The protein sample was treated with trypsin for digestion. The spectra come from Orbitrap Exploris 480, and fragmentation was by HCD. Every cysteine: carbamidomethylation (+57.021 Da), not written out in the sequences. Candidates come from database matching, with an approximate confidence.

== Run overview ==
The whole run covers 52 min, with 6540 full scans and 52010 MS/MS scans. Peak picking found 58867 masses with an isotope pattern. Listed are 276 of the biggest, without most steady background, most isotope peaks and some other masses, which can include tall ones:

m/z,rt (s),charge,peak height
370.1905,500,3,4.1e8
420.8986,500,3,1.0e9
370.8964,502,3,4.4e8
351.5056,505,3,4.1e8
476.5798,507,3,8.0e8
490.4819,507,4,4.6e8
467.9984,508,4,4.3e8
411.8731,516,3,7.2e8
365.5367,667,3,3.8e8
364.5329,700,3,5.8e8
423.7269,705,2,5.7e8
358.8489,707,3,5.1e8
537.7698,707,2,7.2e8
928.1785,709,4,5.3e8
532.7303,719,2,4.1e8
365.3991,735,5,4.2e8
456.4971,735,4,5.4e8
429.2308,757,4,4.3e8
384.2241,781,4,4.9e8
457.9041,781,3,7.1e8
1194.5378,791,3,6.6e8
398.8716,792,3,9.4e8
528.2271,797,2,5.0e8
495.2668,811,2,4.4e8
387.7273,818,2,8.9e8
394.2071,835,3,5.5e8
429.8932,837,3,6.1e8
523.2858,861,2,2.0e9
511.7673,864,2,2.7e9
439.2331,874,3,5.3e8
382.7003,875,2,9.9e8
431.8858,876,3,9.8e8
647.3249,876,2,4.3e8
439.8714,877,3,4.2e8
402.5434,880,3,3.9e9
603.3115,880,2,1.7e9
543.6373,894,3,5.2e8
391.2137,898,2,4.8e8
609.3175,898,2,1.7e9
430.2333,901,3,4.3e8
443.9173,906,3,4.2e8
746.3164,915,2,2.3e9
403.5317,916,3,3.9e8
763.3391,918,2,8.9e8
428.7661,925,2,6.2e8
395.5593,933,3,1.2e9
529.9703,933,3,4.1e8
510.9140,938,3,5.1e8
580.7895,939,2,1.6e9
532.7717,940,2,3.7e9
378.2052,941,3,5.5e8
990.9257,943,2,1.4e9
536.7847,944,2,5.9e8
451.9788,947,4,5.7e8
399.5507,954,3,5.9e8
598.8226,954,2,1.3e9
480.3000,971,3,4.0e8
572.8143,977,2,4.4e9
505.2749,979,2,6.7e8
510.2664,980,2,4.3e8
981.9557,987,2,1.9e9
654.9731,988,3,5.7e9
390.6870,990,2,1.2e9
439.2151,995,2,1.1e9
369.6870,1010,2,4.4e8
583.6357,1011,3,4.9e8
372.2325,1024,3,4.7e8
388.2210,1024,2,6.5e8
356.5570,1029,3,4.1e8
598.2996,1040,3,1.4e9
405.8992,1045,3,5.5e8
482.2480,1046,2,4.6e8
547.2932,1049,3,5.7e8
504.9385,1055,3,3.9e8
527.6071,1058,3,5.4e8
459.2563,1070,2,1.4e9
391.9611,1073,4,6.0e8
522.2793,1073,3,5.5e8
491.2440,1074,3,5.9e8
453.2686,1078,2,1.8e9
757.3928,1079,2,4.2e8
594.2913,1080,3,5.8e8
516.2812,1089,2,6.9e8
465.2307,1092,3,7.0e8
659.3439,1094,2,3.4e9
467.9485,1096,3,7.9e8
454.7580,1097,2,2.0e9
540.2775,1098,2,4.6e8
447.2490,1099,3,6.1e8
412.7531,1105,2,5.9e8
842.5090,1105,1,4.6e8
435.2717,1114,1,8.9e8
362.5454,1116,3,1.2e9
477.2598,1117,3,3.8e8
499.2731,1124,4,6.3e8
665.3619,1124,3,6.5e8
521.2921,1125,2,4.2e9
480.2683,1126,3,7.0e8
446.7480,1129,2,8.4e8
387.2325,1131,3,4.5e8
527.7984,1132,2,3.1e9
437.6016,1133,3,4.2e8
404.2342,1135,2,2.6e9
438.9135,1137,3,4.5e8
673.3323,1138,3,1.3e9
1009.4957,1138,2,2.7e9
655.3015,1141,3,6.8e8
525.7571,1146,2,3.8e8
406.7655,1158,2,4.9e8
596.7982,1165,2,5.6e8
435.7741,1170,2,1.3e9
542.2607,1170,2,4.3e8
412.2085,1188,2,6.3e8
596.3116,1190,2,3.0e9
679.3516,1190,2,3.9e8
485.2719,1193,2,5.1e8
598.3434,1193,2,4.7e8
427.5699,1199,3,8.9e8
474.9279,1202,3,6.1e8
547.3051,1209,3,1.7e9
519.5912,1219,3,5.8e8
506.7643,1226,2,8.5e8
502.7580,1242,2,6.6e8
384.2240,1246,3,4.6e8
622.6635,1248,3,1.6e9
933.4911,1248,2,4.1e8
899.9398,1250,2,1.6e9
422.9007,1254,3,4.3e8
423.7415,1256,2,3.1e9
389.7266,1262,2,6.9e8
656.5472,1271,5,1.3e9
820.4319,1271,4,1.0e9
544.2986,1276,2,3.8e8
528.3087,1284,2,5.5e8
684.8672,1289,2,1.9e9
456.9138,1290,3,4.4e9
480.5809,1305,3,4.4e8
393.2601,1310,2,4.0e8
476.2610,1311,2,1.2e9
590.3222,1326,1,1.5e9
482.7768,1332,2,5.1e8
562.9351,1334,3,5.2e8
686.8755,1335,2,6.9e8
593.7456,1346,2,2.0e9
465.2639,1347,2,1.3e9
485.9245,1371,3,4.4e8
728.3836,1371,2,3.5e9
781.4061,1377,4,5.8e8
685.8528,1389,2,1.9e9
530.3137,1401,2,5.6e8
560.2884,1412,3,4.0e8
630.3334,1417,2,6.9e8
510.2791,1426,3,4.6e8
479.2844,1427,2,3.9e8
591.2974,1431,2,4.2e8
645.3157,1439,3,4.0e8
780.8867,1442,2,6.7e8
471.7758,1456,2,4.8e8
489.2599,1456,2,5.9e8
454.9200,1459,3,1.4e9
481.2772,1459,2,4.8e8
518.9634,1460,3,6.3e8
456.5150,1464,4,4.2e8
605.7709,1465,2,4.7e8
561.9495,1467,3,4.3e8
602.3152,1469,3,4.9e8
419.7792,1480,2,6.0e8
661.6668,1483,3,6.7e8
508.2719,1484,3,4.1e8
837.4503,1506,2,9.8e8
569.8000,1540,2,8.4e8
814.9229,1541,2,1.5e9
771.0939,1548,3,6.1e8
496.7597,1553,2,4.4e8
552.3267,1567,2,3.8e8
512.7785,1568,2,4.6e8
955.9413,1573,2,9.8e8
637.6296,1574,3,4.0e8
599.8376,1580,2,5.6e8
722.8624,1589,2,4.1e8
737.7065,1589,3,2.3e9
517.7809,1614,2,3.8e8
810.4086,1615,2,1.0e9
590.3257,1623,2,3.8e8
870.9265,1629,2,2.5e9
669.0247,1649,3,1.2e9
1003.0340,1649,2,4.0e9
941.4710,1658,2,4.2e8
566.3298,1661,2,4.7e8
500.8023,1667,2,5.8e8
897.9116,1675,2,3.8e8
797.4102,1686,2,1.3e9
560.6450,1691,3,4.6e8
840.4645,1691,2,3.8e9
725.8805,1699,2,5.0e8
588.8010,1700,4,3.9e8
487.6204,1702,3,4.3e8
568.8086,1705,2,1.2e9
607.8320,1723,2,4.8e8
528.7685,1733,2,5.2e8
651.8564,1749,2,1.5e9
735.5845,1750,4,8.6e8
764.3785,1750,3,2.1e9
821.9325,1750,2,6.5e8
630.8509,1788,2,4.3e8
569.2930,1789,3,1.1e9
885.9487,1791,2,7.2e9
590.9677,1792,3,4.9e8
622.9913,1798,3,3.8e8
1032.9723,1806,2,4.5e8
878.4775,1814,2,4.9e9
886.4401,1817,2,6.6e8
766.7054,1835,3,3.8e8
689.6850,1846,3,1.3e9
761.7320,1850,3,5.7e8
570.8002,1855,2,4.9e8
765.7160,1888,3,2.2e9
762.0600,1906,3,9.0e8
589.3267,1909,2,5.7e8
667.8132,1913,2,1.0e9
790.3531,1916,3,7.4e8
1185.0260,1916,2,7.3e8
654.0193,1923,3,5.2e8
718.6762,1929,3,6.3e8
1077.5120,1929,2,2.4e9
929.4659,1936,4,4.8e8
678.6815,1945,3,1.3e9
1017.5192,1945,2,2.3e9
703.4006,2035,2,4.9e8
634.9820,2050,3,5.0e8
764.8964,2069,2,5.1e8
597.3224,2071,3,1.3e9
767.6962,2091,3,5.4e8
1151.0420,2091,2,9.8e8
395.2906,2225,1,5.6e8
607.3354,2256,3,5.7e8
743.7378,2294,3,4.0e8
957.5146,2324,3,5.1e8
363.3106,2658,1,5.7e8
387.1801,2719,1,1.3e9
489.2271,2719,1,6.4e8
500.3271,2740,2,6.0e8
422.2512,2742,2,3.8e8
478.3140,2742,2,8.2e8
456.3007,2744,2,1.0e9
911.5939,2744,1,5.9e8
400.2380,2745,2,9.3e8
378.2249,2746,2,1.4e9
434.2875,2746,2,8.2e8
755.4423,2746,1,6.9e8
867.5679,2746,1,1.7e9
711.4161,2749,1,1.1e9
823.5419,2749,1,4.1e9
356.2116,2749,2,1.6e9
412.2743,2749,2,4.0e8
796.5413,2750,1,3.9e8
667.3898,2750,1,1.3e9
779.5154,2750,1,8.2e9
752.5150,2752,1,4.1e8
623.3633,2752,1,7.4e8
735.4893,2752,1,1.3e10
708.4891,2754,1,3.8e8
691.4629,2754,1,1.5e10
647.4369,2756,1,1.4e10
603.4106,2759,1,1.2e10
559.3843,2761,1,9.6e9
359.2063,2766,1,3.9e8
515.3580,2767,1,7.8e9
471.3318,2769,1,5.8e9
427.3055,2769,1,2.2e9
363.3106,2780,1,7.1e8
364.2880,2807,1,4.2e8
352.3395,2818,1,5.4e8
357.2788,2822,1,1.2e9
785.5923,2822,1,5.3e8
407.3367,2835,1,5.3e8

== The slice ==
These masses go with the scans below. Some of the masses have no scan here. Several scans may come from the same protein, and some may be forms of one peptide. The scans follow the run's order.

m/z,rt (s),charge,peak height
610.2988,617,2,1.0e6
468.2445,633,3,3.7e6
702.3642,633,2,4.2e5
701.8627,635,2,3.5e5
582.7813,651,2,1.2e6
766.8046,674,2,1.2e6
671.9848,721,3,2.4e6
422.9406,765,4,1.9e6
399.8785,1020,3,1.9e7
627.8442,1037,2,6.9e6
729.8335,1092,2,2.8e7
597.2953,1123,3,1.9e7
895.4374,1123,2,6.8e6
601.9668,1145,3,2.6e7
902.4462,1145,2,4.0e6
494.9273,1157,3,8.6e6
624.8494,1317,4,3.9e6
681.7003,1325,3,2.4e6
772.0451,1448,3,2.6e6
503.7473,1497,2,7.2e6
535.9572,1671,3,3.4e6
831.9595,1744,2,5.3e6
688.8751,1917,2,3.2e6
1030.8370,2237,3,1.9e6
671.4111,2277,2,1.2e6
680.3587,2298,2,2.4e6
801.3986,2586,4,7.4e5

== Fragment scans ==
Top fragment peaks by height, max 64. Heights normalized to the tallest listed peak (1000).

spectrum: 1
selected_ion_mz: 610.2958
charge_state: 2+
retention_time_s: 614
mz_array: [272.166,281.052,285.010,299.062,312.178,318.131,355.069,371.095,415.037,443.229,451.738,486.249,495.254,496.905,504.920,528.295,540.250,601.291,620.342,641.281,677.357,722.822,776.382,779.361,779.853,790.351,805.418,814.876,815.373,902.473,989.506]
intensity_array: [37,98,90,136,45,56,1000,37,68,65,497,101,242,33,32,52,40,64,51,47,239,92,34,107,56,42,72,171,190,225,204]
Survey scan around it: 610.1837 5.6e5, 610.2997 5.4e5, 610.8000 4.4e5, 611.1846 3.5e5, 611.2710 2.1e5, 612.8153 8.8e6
Leading candidate: TESPQGSSLASR
Chance of being right: 0.90
Assignments:
318.131  b3+
443.229  y9-NH3++
451.738  y9++
486.249  y10-H2O++
495.254  y10++
601.291  parent-H2O++
620.342  y6+
677.357  y7+
805.418  y8+
902.473  y9+
989.506  y10+

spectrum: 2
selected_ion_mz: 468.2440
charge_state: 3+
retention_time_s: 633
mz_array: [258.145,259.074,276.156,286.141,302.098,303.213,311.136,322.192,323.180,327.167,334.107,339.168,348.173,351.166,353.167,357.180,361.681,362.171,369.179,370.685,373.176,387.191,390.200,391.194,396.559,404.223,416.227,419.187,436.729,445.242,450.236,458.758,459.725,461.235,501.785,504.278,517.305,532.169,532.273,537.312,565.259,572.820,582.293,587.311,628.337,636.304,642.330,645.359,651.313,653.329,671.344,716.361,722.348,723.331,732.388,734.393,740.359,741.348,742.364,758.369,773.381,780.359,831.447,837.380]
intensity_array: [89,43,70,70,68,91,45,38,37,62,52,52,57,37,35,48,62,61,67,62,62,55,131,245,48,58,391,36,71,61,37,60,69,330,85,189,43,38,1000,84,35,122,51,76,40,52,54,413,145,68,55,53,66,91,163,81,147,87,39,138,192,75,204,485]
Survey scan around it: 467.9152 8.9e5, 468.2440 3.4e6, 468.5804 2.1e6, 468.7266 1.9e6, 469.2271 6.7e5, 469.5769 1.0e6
Leading candidate: EKEVNASIAANEK
Chance of being right: 0.99
Assignments:
258.145  b2+
276.156  y2+
323.180  y6++
327.167  b6-H2O++
369.179  b3-H2O+
370.685  b7-H2O++
373.176  y3-NH3+
387.191  b3+
390.200  y3+
450.236  y9-H2O++
461.235  y4+
532.273  y5+
582.293  b5-H2O+
628.337  y6-NH3+
645.359  y6+
653.329  b6-H2O+
671.344  b6+
732.388  y7+
740.359  b7-H2O+
741.348  b7-NH3+
758.369  b7+
Probably co-isolated: VGEM[Oxidation]ISER (2+, m/z 468.73): b3+ 286.141, y3+ 391.194, y4+ 504.278, y5+ 651.313, y6+ 780.359, y7+ 837.380

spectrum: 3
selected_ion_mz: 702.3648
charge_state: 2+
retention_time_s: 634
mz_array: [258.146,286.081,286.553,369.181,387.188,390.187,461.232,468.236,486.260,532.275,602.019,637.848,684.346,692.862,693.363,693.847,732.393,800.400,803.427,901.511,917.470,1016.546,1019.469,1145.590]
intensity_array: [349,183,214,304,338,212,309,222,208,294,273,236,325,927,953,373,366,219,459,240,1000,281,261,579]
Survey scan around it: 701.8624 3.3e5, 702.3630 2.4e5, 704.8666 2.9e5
Leading candidate: EKEVNASIAANEK picked at isotope +1
Chance of being right: 0.99
Assignments:
258.146  b2+
369.181  b3-H2O+
387.188  b3+
461.232  y4+
486.260  b4+
532.275  y5+
692.862  parent-H2O++
693.363  parent-H2O++ iso1
732.393  y7+
803.427  y8+
917.470  y9+
1016.546  y10+
1145.590  y11+

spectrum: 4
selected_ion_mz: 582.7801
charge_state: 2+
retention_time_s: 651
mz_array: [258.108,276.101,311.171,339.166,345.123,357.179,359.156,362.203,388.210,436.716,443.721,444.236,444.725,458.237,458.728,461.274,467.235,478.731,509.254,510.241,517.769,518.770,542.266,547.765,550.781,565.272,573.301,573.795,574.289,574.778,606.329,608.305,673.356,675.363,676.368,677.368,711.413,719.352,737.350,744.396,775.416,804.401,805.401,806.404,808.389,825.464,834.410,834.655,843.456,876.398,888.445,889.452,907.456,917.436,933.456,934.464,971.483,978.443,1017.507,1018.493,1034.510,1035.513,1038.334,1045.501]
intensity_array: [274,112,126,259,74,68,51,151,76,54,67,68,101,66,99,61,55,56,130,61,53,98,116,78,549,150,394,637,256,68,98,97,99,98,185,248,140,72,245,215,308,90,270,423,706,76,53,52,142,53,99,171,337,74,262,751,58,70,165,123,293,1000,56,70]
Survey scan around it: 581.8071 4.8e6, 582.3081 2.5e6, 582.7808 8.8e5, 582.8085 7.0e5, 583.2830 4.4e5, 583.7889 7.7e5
Leading candidate: EQVAEM[Oxidation]VSGAK
Chance of being right: 0.99
Assignments:
258.108  b2+
339.166  b3-H2O+
357.179  b3+
362.203  y4+
461.274  y5+
509.254  y10-H2O++
550.781  parent-CH4SO++
608.305  y6+
673.356  y7-CH4SO+
737.350  y7+
808.389  y8+
843.456  y9-CH4SO+
889.452  y9-H2O+
907.456  y9+
1017.507  y10-H2O+
1018.493  y10-NH3+
1035.513  y10+

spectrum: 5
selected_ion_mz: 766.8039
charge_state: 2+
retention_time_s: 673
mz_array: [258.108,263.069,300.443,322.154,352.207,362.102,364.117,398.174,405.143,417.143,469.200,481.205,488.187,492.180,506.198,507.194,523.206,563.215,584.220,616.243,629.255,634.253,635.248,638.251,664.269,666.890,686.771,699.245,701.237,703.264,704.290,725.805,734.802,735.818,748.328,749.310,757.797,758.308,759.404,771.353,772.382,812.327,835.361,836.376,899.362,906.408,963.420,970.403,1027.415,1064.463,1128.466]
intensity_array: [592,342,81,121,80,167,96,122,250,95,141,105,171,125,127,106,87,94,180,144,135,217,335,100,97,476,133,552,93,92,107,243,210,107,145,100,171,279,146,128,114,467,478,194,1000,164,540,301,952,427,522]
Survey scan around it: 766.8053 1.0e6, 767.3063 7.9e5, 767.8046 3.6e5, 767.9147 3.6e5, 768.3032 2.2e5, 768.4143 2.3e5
Leading candidate: AADM[Oxidation]TGASIDDMM[Dioxidation]R
Chance of being right: 0.45
Also possible: AADM[Oxidation]TGASIDDM[Dioxidation]MR - 0.45
Assignments, taking the likeliest candidate:
258.108  b3+
263.069  internal-DM[Oxidation]
362.102  internal-DDM
364.117  internal-DM[Oxidation]T
405.143  b4+
488.187  b5-H2O+
506.198  b5+
563.215  b6+
584.220  y4+
616.243  b7-H2O+
629.255  y11-H2O++
634.253  b7+
638.251  y11++
686.771  y12-H2O++
699.245  y5+
703.264  b8-H2O+
734.802  parent-CH4SO++
757.797  parent-H2O++
812.327  y6+
899.362  y7+
970.403  y8+
1027.415  y9+
1128.466  y10+

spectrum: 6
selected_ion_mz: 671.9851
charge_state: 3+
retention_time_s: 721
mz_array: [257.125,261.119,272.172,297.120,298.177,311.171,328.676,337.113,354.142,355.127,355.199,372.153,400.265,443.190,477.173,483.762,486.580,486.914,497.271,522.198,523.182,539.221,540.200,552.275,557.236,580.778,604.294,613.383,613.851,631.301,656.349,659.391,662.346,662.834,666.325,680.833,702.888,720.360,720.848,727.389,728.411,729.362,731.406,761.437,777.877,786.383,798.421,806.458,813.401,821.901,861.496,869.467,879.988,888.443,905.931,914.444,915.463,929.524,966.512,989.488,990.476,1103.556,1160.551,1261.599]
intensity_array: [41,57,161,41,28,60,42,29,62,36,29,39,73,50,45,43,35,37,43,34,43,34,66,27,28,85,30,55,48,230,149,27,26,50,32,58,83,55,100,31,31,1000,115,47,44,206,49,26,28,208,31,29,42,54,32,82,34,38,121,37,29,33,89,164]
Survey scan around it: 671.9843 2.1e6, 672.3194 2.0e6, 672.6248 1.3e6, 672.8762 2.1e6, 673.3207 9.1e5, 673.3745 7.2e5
Leading candidate: GEGQANPVTGNTCDNVKPR
Chance of being right: 0.99
Assignments:
257.125  internal-GQA
272.172  y2+
298.177  internal-PVT
311.171  internal-NPV
354.142  b4-H2O+
355.127  b4-NH3+
355.199  internal-PVTG
372.153  b4+
400.265  y3+
443.190  b5+
539.221  b6-H2O+
540.200  b6-NH3+
552.275  y9++
557.236  b6+
580.778  y10++
613.383  y5+
631.301  y11++
680.833  y12++
720.360  y13-H2O++
720.848  y13-NH3++
728.411  y6+
729.362  y13++
777.877  y14-NH3++
786.383  y14++
813.401  y15-NH3++
821.901  y15++
888.443  y7+
905.931  y17-NH3++
914.444  y17++
989.488  y8+
1160.551  y10+
1261.599  y11+

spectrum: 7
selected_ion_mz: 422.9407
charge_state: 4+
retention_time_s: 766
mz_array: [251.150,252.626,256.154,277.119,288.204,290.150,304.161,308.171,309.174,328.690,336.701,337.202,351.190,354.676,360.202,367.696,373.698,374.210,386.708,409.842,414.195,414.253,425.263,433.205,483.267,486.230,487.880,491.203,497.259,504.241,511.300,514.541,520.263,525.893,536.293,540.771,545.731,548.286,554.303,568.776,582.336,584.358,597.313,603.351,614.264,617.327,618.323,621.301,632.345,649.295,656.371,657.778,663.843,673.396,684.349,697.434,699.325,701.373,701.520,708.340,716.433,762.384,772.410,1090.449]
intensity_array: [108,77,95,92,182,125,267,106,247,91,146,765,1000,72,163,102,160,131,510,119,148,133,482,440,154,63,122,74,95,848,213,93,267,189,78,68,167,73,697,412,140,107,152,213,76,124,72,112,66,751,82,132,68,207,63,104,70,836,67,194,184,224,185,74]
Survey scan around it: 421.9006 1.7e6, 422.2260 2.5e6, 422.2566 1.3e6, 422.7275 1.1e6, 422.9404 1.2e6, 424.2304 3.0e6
Leading candidate: LNFSHGDYEEHGQR
Chance of being right: 0.90
Assignments:
360.202  y3+
409.842  y10+++
487.880  y12+++
497.259  y4+
525.893  y13+++
545.731  y9++
614.264  y10++
657.778  y11++
1090.449  y9+
Probably co-isolated: AAFEHLR (2+, m/z 422.23): y2+ 288.204, b3+ 290.150, y3+ 425.263, y4+ 554.303, y5+ 701.373, y6+ 772.410

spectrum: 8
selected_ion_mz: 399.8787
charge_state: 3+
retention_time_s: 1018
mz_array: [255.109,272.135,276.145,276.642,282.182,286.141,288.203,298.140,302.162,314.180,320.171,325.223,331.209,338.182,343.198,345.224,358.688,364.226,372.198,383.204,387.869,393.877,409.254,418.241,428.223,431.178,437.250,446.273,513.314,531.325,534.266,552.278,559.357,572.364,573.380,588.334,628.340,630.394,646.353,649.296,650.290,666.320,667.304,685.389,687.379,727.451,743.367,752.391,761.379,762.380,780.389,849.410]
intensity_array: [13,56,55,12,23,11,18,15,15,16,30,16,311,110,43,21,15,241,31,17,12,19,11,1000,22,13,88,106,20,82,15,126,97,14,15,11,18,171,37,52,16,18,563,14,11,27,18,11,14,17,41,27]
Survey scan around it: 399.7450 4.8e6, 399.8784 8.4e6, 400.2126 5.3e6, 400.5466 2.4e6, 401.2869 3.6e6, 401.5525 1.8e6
Leading candidate: no peptide assigned

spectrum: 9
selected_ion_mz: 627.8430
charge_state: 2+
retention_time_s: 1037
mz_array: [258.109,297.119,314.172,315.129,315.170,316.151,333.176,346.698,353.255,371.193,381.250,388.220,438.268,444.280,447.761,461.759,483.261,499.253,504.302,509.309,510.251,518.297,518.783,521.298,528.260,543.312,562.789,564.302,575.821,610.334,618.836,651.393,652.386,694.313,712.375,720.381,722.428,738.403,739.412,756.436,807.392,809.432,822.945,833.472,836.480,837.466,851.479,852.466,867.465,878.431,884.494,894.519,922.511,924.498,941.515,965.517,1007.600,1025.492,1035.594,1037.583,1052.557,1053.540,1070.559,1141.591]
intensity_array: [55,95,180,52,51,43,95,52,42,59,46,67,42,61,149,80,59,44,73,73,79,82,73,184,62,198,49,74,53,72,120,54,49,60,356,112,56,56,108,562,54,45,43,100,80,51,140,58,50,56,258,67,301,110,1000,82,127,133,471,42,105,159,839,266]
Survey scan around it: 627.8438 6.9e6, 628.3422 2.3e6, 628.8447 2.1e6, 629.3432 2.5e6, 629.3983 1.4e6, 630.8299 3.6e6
Leading candidate: LAEGQGRPLLNS
Chance of being right: 0.99
Assignments:
258.109  internal-AEG
297.119  internal-EGQ-H2O
314.172  b3+
315.129  internal-EGQ
315.170  y3-H2O+
316.151  y3-NH3+
333.176  y3+
371.193  b4+
438.268  internal-PLLN
461.759  b9++
499.253  b5+
518.297  b10++
543.312  y5+
562.789  y11-NH3++
618.836  parent-H2O++
712.375  b7+
739.412  y7-NH3+
756.436  y7+
809.432  b8+
867.465  y8-NH3+
884.494  y8+
894.519  a9+
922.511  b9+
924.498  y9-NH3+
941.515  y9+
1007.600  a10+
1035.594  b10+
1052.557  y10-H2O+
1053.540  y10-NH3+
1070.559  y10+
1141.591  y11+

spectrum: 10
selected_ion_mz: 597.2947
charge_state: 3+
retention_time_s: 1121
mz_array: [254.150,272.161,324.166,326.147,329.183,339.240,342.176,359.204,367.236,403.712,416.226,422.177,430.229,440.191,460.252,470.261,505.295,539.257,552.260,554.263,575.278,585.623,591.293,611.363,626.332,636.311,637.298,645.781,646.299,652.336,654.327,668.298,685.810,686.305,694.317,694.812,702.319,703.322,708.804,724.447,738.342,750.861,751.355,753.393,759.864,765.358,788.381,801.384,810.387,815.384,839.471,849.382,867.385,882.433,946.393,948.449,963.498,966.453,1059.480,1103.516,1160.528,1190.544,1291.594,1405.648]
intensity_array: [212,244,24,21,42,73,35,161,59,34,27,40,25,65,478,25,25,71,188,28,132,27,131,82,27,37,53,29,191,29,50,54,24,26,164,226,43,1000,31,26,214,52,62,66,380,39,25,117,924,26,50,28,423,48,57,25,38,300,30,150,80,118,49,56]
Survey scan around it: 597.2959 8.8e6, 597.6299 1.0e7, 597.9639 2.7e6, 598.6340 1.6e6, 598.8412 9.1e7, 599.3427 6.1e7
Leading candidate: GITINTSHVEYDTPSR
Chance of being right: 0.99
Assignments:
254.150  b3-H2O+
272.161  b3+
324.166  internal-SHV
326.147  internal-TSH
329.183  internal-TIN
342.176  y3-NH3+
359.204  y3+
367.236  b4-H2O+
403.712  b8-H2O++
430.229  internal-TINT
440.191  internal-NTSH
460.252  y4+
552.260  y9++
575.278  y5+
591.293  parent-H2O+++
637.298  y11-H2O++
646.299  y11++
694.317  y12-H2O++
694.812  y12-NH3++
703.322  y12++
738.342  y6+
750.861  y13-H2O++
751.355  y13-NH3++
759.864  y13++
801.384  y14-H2O++
810.387  y14++
849.382  y7-H2O+
867.385  y7+
948.449  y8-H2O+
966.453  y8+
1103.516  y9+
1190.544  y10+
1291.594  y11+
1405.648  y12+

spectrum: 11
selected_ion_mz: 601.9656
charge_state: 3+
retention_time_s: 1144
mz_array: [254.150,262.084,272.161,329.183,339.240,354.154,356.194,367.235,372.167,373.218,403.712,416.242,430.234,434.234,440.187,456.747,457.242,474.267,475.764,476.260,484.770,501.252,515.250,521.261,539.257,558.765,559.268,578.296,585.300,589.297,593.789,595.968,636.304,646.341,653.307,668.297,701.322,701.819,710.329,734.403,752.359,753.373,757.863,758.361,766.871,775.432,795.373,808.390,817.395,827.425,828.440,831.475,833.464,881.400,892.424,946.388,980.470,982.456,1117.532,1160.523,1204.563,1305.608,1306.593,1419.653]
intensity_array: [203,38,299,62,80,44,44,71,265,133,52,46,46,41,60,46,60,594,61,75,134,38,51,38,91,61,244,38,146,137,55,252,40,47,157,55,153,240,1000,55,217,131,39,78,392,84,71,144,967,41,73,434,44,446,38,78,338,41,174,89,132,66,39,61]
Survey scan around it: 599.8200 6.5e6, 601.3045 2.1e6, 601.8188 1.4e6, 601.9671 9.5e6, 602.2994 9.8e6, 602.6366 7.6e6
Against scan 10, the neutral mass is about 14.01 Da heavier. The peaks in common include scan 10's b3+. Moved by the same mass: that scan's y3+ to 373.218, y4+ to 474.267, y5+ to 589.297, y6+ to 752.359, y7+ to 881.400.
Leading candidate: GITINTSHVEYDTPSR[Methyl]
Chance of being right: 0.85
Assignments:
254.150  b3-H2O+
272.161  b3+
329.183  internal-TIN
356.194  y3-NH3+
367.235  b4-H2O+
373.218  y3+
403.712  b8-H2O++
440.187  internal-NTSH
457.242  y4-NH3+
474.267  y4+
559.268  y9++
589.297  y5+
595.968  parent-H2O+++
653.307  y11++
701.322  y12-H2O++
701.819  y12-NH3++
710.329  y12++
752.359  y6+
757.863  y13-H2O++
758.361  y13-NH3++
766.871  y13++
808.390  b15++
817.395  y14++
881.400  y7+
980.470  y8+
1117.532  y9+
1204.563  y10+
1305.608  y11+
1419.653  y12+

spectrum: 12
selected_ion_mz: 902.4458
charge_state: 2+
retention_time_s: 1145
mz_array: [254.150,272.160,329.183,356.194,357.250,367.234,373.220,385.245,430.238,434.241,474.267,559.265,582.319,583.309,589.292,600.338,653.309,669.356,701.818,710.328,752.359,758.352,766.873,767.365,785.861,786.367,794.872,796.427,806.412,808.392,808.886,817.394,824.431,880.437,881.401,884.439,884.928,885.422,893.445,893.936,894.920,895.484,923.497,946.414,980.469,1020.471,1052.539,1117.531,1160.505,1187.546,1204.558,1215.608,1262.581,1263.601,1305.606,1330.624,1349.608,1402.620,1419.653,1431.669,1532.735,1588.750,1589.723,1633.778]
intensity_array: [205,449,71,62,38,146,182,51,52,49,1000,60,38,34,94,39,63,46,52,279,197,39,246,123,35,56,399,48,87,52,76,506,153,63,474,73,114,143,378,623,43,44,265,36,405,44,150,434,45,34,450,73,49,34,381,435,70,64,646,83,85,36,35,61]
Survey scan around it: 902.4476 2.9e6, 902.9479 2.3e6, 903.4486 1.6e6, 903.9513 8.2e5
The same neutral mass as scan 11, at another charge and at about the same time. Shared peaks include that scan's y9++, y10+, y11+, y11++, y12+, y12++, y13++ and y14++.
Leading candidate: GITINTSHVEYDTPSR[Methyl]
Chance of being right: 0.85
Assignments:
254.150  b3-H2O+
272.160  b3+
329.183  internal-TIN
356.194  y3-NH3+
357.250  a4+
367.234  b4-H2O+
373.220  y3+
385.245  b4+
474.267  y4+
559.265  y9++
582.319  b6-H2O+
583.309  b6-NH3+
589.292  y5+
600.338  b6+
653.309  y11++
669.356  b7-H2O+
701.818  y12-NH3++
710.328  y12++
752.359  y6+
758.352  y13-NH3++
766.873  y13++
796.427  a8+
806.412  b8-H2O+
808.392  b15++
808.886  y14-NH3++
817.394  y14++
824.431  b8+
881.401  y7+
893.445  parent-H2O++
893.936  parent-NH3++
923.497  b9+
980.469  y8+
1052.539  b10+
1117.531  y9+
1187.546  y10-NH3+
1204.558  y10+
1215.608  b11+
1305.606  y11+
1330.624  b12+
1402.620  y12-NH3+
1419.653  y12+
1431.669  b13+
1532.735  y13+
1633.778  y14+

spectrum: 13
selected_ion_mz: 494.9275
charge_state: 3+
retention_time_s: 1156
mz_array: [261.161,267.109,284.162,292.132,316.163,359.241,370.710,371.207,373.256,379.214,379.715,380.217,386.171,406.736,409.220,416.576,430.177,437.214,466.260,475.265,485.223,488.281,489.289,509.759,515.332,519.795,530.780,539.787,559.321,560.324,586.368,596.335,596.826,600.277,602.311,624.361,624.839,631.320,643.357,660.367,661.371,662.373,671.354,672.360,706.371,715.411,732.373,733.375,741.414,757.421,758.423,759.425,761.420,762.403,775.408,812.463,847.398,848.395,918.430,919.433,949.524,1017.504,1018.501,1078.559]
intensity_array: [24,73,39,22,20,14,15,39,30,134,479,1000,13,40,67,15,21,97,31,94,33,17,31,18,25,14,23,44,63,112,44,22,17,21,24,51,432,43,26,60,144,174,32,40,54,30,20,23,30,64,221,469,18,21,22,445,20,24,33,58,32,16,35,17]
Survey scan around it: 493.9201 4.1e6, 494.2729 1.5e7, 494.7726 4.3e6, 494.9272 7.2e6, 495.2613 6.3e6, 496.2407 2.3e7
Leading candidate: no peptide assigned

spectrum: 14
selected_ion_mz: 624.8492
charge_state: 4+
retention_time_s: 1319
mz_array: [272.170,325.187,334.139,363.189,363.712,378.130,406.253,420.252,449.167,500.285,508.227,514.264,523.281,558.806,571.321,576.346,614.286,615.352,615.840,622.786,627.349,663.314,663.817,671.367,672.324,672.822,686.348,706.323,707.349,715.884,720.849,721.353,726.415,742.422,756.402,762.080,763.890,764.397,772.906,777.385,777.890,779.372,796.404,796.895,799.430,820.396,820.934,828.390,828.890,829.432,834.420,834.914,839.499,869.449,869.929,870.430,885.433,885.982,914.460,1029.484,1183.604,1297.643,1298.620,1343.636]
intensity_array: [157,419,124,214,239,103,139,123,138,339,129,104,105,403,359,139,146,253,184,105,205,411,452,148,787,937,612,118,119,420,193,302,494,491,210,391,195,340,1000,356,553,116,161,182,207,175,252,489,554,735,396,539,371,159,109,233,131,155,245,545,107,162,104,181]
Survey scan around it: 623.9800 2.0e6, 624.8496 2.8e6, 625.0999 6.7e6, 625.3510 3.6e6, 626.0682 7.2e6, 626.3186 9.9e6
Leading candidate: IVKQEQILNSNIAGRDQLIDTK
Chance of being right: 0.90
Assignments:
363.189  y3+
363.712  b6++
420.252  b7++
514.264  internal-KQEQ
523.281  y9++
558.806  y10++
615.352  y11++
715.884  y13++
726.415  b6+
762.080  y20+++
763.890  y14-H2O++
764.397  y14-NH3++
772.906  y14++
820.934  y15-NH3++
839.499  b7+
885.982  y16++
Probably co-isolated: AFDDLDAPVER (2+, m/z 624.30): b3+ 334.139, b4+ 449.167, y4+ 500.285, y5+ 571.321, y6+ 686.348, y7+ 799.430, y8+ 914.460, y9+ 1029.484

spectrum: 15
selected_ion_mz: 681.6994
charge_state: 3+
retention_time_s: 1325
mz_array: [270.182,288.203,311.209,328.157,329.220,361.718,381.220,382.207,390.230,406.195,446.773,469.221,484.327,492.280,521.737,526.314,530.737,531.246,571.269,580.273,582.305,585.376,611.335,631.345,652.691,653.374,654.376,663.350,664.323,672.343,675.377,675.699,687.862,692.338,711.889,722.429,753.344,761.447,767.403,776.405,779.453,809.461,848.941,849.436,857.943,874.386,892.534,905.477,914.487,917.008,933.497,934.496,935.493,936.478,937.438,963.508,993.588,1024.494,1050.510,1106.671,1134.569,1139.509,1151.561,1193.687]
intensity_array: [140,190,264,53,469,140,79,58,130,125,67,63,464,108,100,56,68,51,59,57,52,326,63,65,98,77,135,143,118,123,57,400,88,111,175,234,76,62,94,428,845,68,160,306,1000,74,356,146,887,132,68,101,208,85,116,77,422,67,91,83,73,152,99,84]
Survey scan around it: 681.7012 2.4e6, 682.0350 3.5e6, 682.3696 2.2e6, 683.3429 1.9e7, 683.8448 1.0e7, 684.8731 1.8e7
Leading candidate: SKIYEDNSLTIGHTPLVR
Chance of being right: 0.99
Assignments:
311.209  b3-H2O+
329.220  b3+
361.718  y6++
381.220  y7-H2O++
390.230  y7++
406.195  internal-IYE
446.773  y8++
469.221  b8++
484.327  y4+
492.280  b4+
585.376  y5+
652.691  y17+++
654.376  y12++
675.699  parent-H2O+++
711.889  y13++
722.429  y6+
761.447  y7-H2O+
767.403  y14-H2O++
776.405  y14++
779.453  y7+
848.941  y15-H2O++
849.436  y15-NH3++
857.943  y15++
892.534  y8+
905.477  y16-H2O++
914.487  y16++
937.438  b8+
993.588  y9+
1050.510  b9+
1106.671  y10+
1151.561  b10+
1193.687  y11+

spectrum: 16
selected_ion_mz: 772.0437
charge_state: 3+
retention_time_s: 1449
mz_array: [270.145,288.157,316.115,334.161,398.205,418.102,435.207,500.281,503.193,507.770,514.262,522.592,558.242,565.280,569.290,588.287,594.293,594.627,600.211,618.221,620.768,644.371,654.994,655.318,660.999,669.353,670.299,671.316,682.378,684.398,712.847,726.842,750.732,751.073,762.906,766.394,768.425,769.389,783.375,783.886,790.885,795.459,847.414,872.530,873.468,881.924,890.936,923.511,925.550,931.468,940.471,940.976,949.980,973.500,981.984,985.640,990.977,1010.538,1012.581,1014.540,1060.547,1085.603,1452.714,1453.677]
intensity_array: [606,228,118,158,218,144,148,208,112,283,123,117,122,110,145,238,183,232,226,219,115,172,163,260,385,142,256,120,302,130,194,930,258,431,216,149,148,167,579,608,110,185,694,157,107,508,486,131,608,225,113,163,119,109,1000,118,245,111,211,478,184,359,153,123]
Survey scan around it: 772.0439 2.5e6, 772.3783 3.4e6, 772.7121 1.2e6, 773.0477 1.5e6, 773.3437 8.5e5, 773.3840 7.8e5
Leading candidate: SGM[Oxidation]HQDVPKEDVIIQSVTVSE
Chance of being right: 0.90
Assignments:
270.145  internal-SVT-H2O
288.157  internal-SVT
334.161  y3+
435.207  y4+
569.290  internal-PKEDV
620.768  b11++
670.299  b12++
682.378  internal-PKEDVI
726.842  b13++
783.375  b14++
847.414  b15++
881.924  b16-H2O++
890.936  b16++
931.468  b17-H2O++
940.471  b17++
940.976  b17++ iso1
981.984  b18-H2O++
990.977  b18++

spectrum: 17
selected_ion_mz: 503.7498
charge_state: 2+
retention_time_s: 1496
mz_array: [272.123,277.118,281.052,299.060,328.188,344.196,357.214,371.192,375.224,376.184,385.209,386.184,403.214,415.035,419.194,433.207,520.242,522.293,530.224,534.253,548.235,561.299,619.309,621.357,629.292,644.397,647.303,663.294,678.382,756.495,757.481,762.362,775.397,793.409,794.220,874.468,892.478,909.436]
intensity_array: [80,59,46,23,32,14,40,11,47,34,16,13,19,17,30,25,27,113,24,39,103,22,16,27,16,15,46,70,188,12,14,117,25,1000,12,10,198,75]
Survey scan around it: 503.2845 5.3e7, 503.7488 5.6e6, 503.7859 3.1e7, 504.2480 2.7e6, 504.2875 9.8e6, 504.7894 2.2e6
Leading candidate: PFVEMPMR
Chance of being right: 0.85
Assignments:
344.196  b3+
386.184  y3-NH3+
403.214  y3+
534.253  y4+
663.294  y5+
762.362  y6+
909.436  y7+
Probably co-isolated: LVDGVFEVK (2+, m/z 503.28): b3+ 328.188, y3+ 375.224, b4+ 385.209, y4+ 522.293, y5+ 621.357, y6+ 678.382, y7+ 793.409, y8+ 892.478

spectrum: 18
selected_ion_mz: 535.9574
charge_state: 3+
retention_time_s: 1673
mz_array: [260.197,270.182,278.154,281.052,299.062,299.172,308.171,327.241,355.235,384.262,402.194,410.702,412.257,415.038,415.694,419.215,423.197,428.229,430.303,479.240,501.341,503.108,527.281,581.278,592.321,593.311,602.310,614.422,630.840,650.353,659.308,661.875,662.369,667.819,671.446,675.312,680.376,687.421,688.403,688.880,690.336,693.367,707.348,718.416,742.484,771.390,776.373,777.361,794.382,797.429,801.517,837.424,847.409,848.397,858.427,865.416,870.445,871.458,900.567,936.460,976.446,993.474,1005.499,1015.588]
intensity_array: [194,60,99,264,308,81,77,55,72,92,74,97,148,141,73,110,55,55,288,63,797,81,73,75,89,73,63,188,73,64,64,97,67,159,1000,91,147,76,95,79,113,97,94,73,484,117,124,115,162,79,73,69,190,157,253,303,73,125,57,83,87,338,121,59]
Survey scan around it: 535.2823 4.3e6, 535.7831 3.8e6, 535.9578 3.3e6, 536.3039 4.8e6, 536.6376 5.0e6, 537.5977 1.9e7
Leading candidate: LLRDFLDWM[Oxidation]PKR
Chance of being right: 0.30
Assignments:
690.336  y10++
848.397  y6+

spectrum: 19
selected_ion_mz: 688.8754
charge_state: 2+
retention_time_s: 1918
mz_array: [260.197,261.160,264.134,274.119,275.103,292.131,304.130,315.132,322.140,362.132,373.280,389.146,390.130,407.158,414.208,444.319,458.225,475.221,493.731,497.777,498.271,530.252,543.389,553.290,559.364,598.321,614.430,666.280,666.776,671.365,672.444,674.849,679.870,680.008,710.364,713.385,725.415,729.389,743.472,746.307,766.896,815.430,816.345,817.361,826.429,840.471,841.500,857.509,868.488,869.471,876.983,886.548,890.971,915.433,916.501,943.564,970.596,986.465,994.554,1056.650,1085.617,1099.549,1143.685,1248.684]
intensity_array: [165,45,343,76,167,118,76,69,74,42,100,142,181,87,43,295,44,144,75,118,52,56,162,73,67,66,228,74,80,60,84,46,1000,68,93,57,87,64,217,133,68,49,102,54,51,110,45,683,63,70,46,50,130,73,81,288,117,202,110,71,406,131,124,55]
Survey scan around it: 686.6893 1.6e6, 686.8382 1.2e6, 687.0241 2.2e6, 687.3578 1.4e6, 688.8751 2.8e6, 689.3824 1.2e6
Leading candidate: QYDINEAVALLK
Chance of being right: 0.99
Assignments:
260.197  y2+
264.134  a2+
274.119  b2-H2O+
275.103  b2-NH3+
292.131  b2+
315.132  internal-NEA
373.280  y3+
389.146  b3-H2O+
390.130  b3-NH3+
407.158  b3+
444.319  y4+
543.389  y5+
614.430  y6+
679.870  parent-H2O++
743.472  y7+
746.307  b6-NH3+
816.345  b7-H2O+
840.471  y8-NH3+
857.509  y8+
915.433  b8-H2O+
970.596  y9+
986.465  b9-H2O+
1085.617  y10+
1099.549  b10-H2O+
1248.684  y11+
Probably co-isolated: YASIGDVIVVSVR (2+, m/z 689.39): b3+ 322.140, y6+ 672.444, y9+ 943.564, y10+ 1056.650

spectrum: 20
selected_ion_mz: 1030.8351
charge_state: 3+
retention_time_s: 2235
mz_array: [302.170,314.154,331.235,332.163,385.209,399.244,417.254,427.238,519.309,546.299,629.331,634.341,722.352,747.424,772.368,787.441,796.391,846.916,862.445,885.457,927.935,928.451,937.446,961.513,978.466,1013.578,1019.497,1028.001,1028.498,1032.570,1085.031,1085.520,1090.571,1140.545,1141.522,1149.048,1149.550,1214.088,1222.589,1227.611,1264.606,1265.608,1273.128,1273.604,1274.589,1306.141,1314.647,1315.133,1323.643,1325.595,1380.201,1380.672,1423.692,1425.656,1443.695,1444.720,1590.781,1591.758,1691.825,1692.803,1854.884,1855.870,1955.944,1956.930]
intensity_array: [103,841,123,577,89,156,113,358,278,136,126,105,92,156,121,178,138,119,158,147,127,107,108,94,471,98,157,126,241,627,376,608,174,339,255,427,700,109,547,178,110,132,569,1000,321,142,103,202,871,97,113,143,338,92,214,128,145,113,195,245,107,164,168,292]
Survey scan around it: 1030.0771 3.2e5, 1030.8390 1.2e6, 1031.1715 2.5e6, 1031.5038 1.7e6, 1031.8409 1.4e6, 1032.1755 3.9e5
Leading candidate: MLSITTFQNVTYTFSEHEVDIDSTIAK
Chance of being right: 0.99
Assignments:
302.170  internal-SIT
314.154  b3-H2O+
331.235  y3+
332.163  b3+
427.238  b4-H2O+
519.309  y5+
546.299  b5+
629.331  b6-H2O+
634.341  y6+
722.352  y13++
747.424  y7+
862.445  y8+
927.935  y16++
961.513  y9+
978.466  y17++
1019.497  b9-NH3+
1028.001  y18++
1028.498  y18++ iso1
1085.031  y19++
1090.571  y10+
1140.545  y20-NH3++
1149.048  y20++
1149.550  y20++ iso1
1214.088  y21-NH3++
1222.589  y21++
1227.611  y11+
1264.606  y22-NH3++
1273.128  y22++
1314.647  y23-H2O++
1315.133  y23-NH3++
1323.643  y23++
1380.201  y24++
1423.692  y25++
1443.695  y13+
1590.781  y14+
1691.825  y15+
1854.884  y16+
1955.944  y17+

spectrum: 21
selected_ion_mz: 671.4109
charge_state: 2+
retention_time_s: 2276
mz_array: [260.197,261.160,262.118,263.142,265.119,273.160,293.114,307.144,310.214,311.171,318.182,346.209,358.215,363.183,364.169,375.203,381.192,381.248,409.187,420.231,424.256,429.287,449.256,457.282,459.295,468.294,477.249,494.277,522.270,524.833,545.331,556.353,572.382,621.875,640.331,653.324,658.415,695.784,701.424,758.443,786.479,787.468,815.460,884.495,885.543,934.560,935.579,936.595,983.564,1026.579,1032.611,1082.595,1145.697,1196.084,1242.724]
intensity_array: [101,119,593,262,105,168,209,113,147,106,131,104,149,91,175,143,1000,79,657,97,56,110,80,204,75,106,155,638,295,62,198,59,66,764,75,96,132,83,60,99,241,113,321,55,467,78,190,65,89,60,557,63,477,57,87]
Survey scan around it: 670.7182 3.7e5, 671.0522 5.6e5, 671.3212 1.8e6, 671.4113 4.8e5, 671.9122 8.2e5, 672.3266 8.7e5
Leading candidate: VPLFVQVGE[Methyl]VIK
Chance of being right: 0.30
Assignments:
260.197  y2+
310.214  b3+
358.215  internal-PLF
375.203  internal-FVQ
429.287  a4+
457.282  b4+
556.353  b5+
621.875  y11++
658.415  y6+
786.479  y7+
885.543  y8+
983.564  b9+
1032.611  y9+
1145.697  y10+

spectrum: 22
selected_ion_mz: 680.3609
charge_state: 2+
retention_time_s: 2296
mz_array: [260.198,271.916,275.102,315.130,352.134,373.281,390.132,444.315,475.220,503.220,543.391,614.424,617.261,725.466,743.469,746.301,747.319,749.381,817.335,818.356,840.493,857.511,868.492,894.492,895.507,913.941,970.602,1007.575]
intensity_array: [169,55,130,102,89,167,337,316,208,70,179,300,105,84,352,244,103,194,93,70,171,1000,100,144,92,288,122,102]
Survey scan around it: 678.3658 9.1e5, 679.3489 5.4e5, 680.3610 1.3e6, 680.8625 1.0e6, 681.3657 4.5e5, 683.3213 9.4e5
Compared with scan 19, this peptide measures about 17.03 Da lighter. Shared peaks include that scan's y2+, y3+, y4+, y5+, y6+, y7+, y8+ and y9+. Shifted by that mass: that scan's b2+ to 275.102, b3+ to 390.132.
Leading candidate: [Gln->pyro-Glu]-QYDINEAVALLK
Chance of being right: 0.99
Assignments:
260.198  y2+
275.102  b2+
315.130  internal-NEA
373.281  y3+
390.132  b3+
444.315  y4+
475.220  a4+
503.220  b4+
543.391  y5+
614.424  y6+
617.261  b5+
725.466  y7-H2O+
743.469  y7+
746.301  b6+
817.335  b7+
840.493  y8-NH3+
857.511  y8+
970.602  y9+

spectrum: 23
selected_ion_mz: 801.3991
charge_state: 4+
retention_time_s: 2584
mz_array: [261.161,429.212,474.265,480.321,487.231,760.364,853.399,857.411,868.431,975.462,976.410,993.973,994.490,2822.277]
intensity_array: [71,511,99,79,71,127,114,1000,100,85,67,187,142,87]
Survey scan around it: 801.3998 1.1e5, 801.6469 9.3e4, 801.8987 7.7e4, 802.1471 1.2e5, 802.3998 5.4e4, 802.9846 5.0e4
Leading candidate: EYPAGEPIKINDMEIAAVYLQPIDMEPR
Chance of being right: 0.60
Assignments:
429.212  y7++
760.364  y6+
857.411  b8+

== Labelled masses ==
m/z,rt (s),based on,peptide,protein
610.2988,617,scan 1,TESPQGSSLASR,-
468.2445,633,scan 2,EKEVNASIAANEK,-
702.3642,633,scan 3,EKEVNASIAANEK picked at isotope +1,-
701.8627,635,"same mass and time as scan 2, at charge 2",EKEVNASIAANEK,-
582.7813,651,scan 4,EQVAEM[Oxidation]VSGAK,-
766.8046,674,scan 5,AADM[Oxidation]TGASIDDMM[Dioxidation]R (site uncertain),-
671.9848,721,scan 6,GEGQANPVTGNTCDNVKPR,-
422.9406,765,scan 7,LNFSHGDYEEHGQR,-
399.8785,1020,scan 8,unlabelled,-
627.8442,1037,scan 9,LAEGQGRPLLNS,-
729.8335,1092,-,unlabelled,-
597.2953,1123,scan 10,GITINTSHVEYDTPSR,-
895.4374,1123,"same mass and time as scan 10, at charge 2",GITINTSHVEYDTPSR,-
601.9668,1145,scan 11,GITINTSHVEYDTPSR[Methyl],-
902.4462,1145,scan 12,GITINTSHVEYDTPSR[Methyl],-
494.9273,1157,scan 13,unlabelled,-
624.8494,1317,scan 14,IVKQEQILNSNIAGRDQLIDTK,-
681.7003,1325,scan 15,SKIYEDNSLTIGHTPLVR,-
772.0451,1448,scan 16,SGM[Oxidation]HQDVPKEDVIIQSVTVSE,-
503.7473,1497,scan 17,PFVEMPMR,hisC
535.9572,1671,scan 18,LLRDFLDWM[Oxidation]PKR (only a guess),-
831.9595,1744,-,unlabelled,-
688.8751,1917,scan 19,QYDINEAVALLK,-
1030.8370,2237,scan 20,MLSITTFQNVTYTFSEHEVDIDSTIAK,-
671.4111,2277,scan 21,VPLFVQVGE[Methyl]VIK (only a guess),-
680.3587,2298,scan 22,[Gln->pyro-Glu]-QYDINEAVALLK,-
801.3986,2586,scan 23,EYPAGEPIKINDMEIAAVYLQPIDMEPR (uncertain),-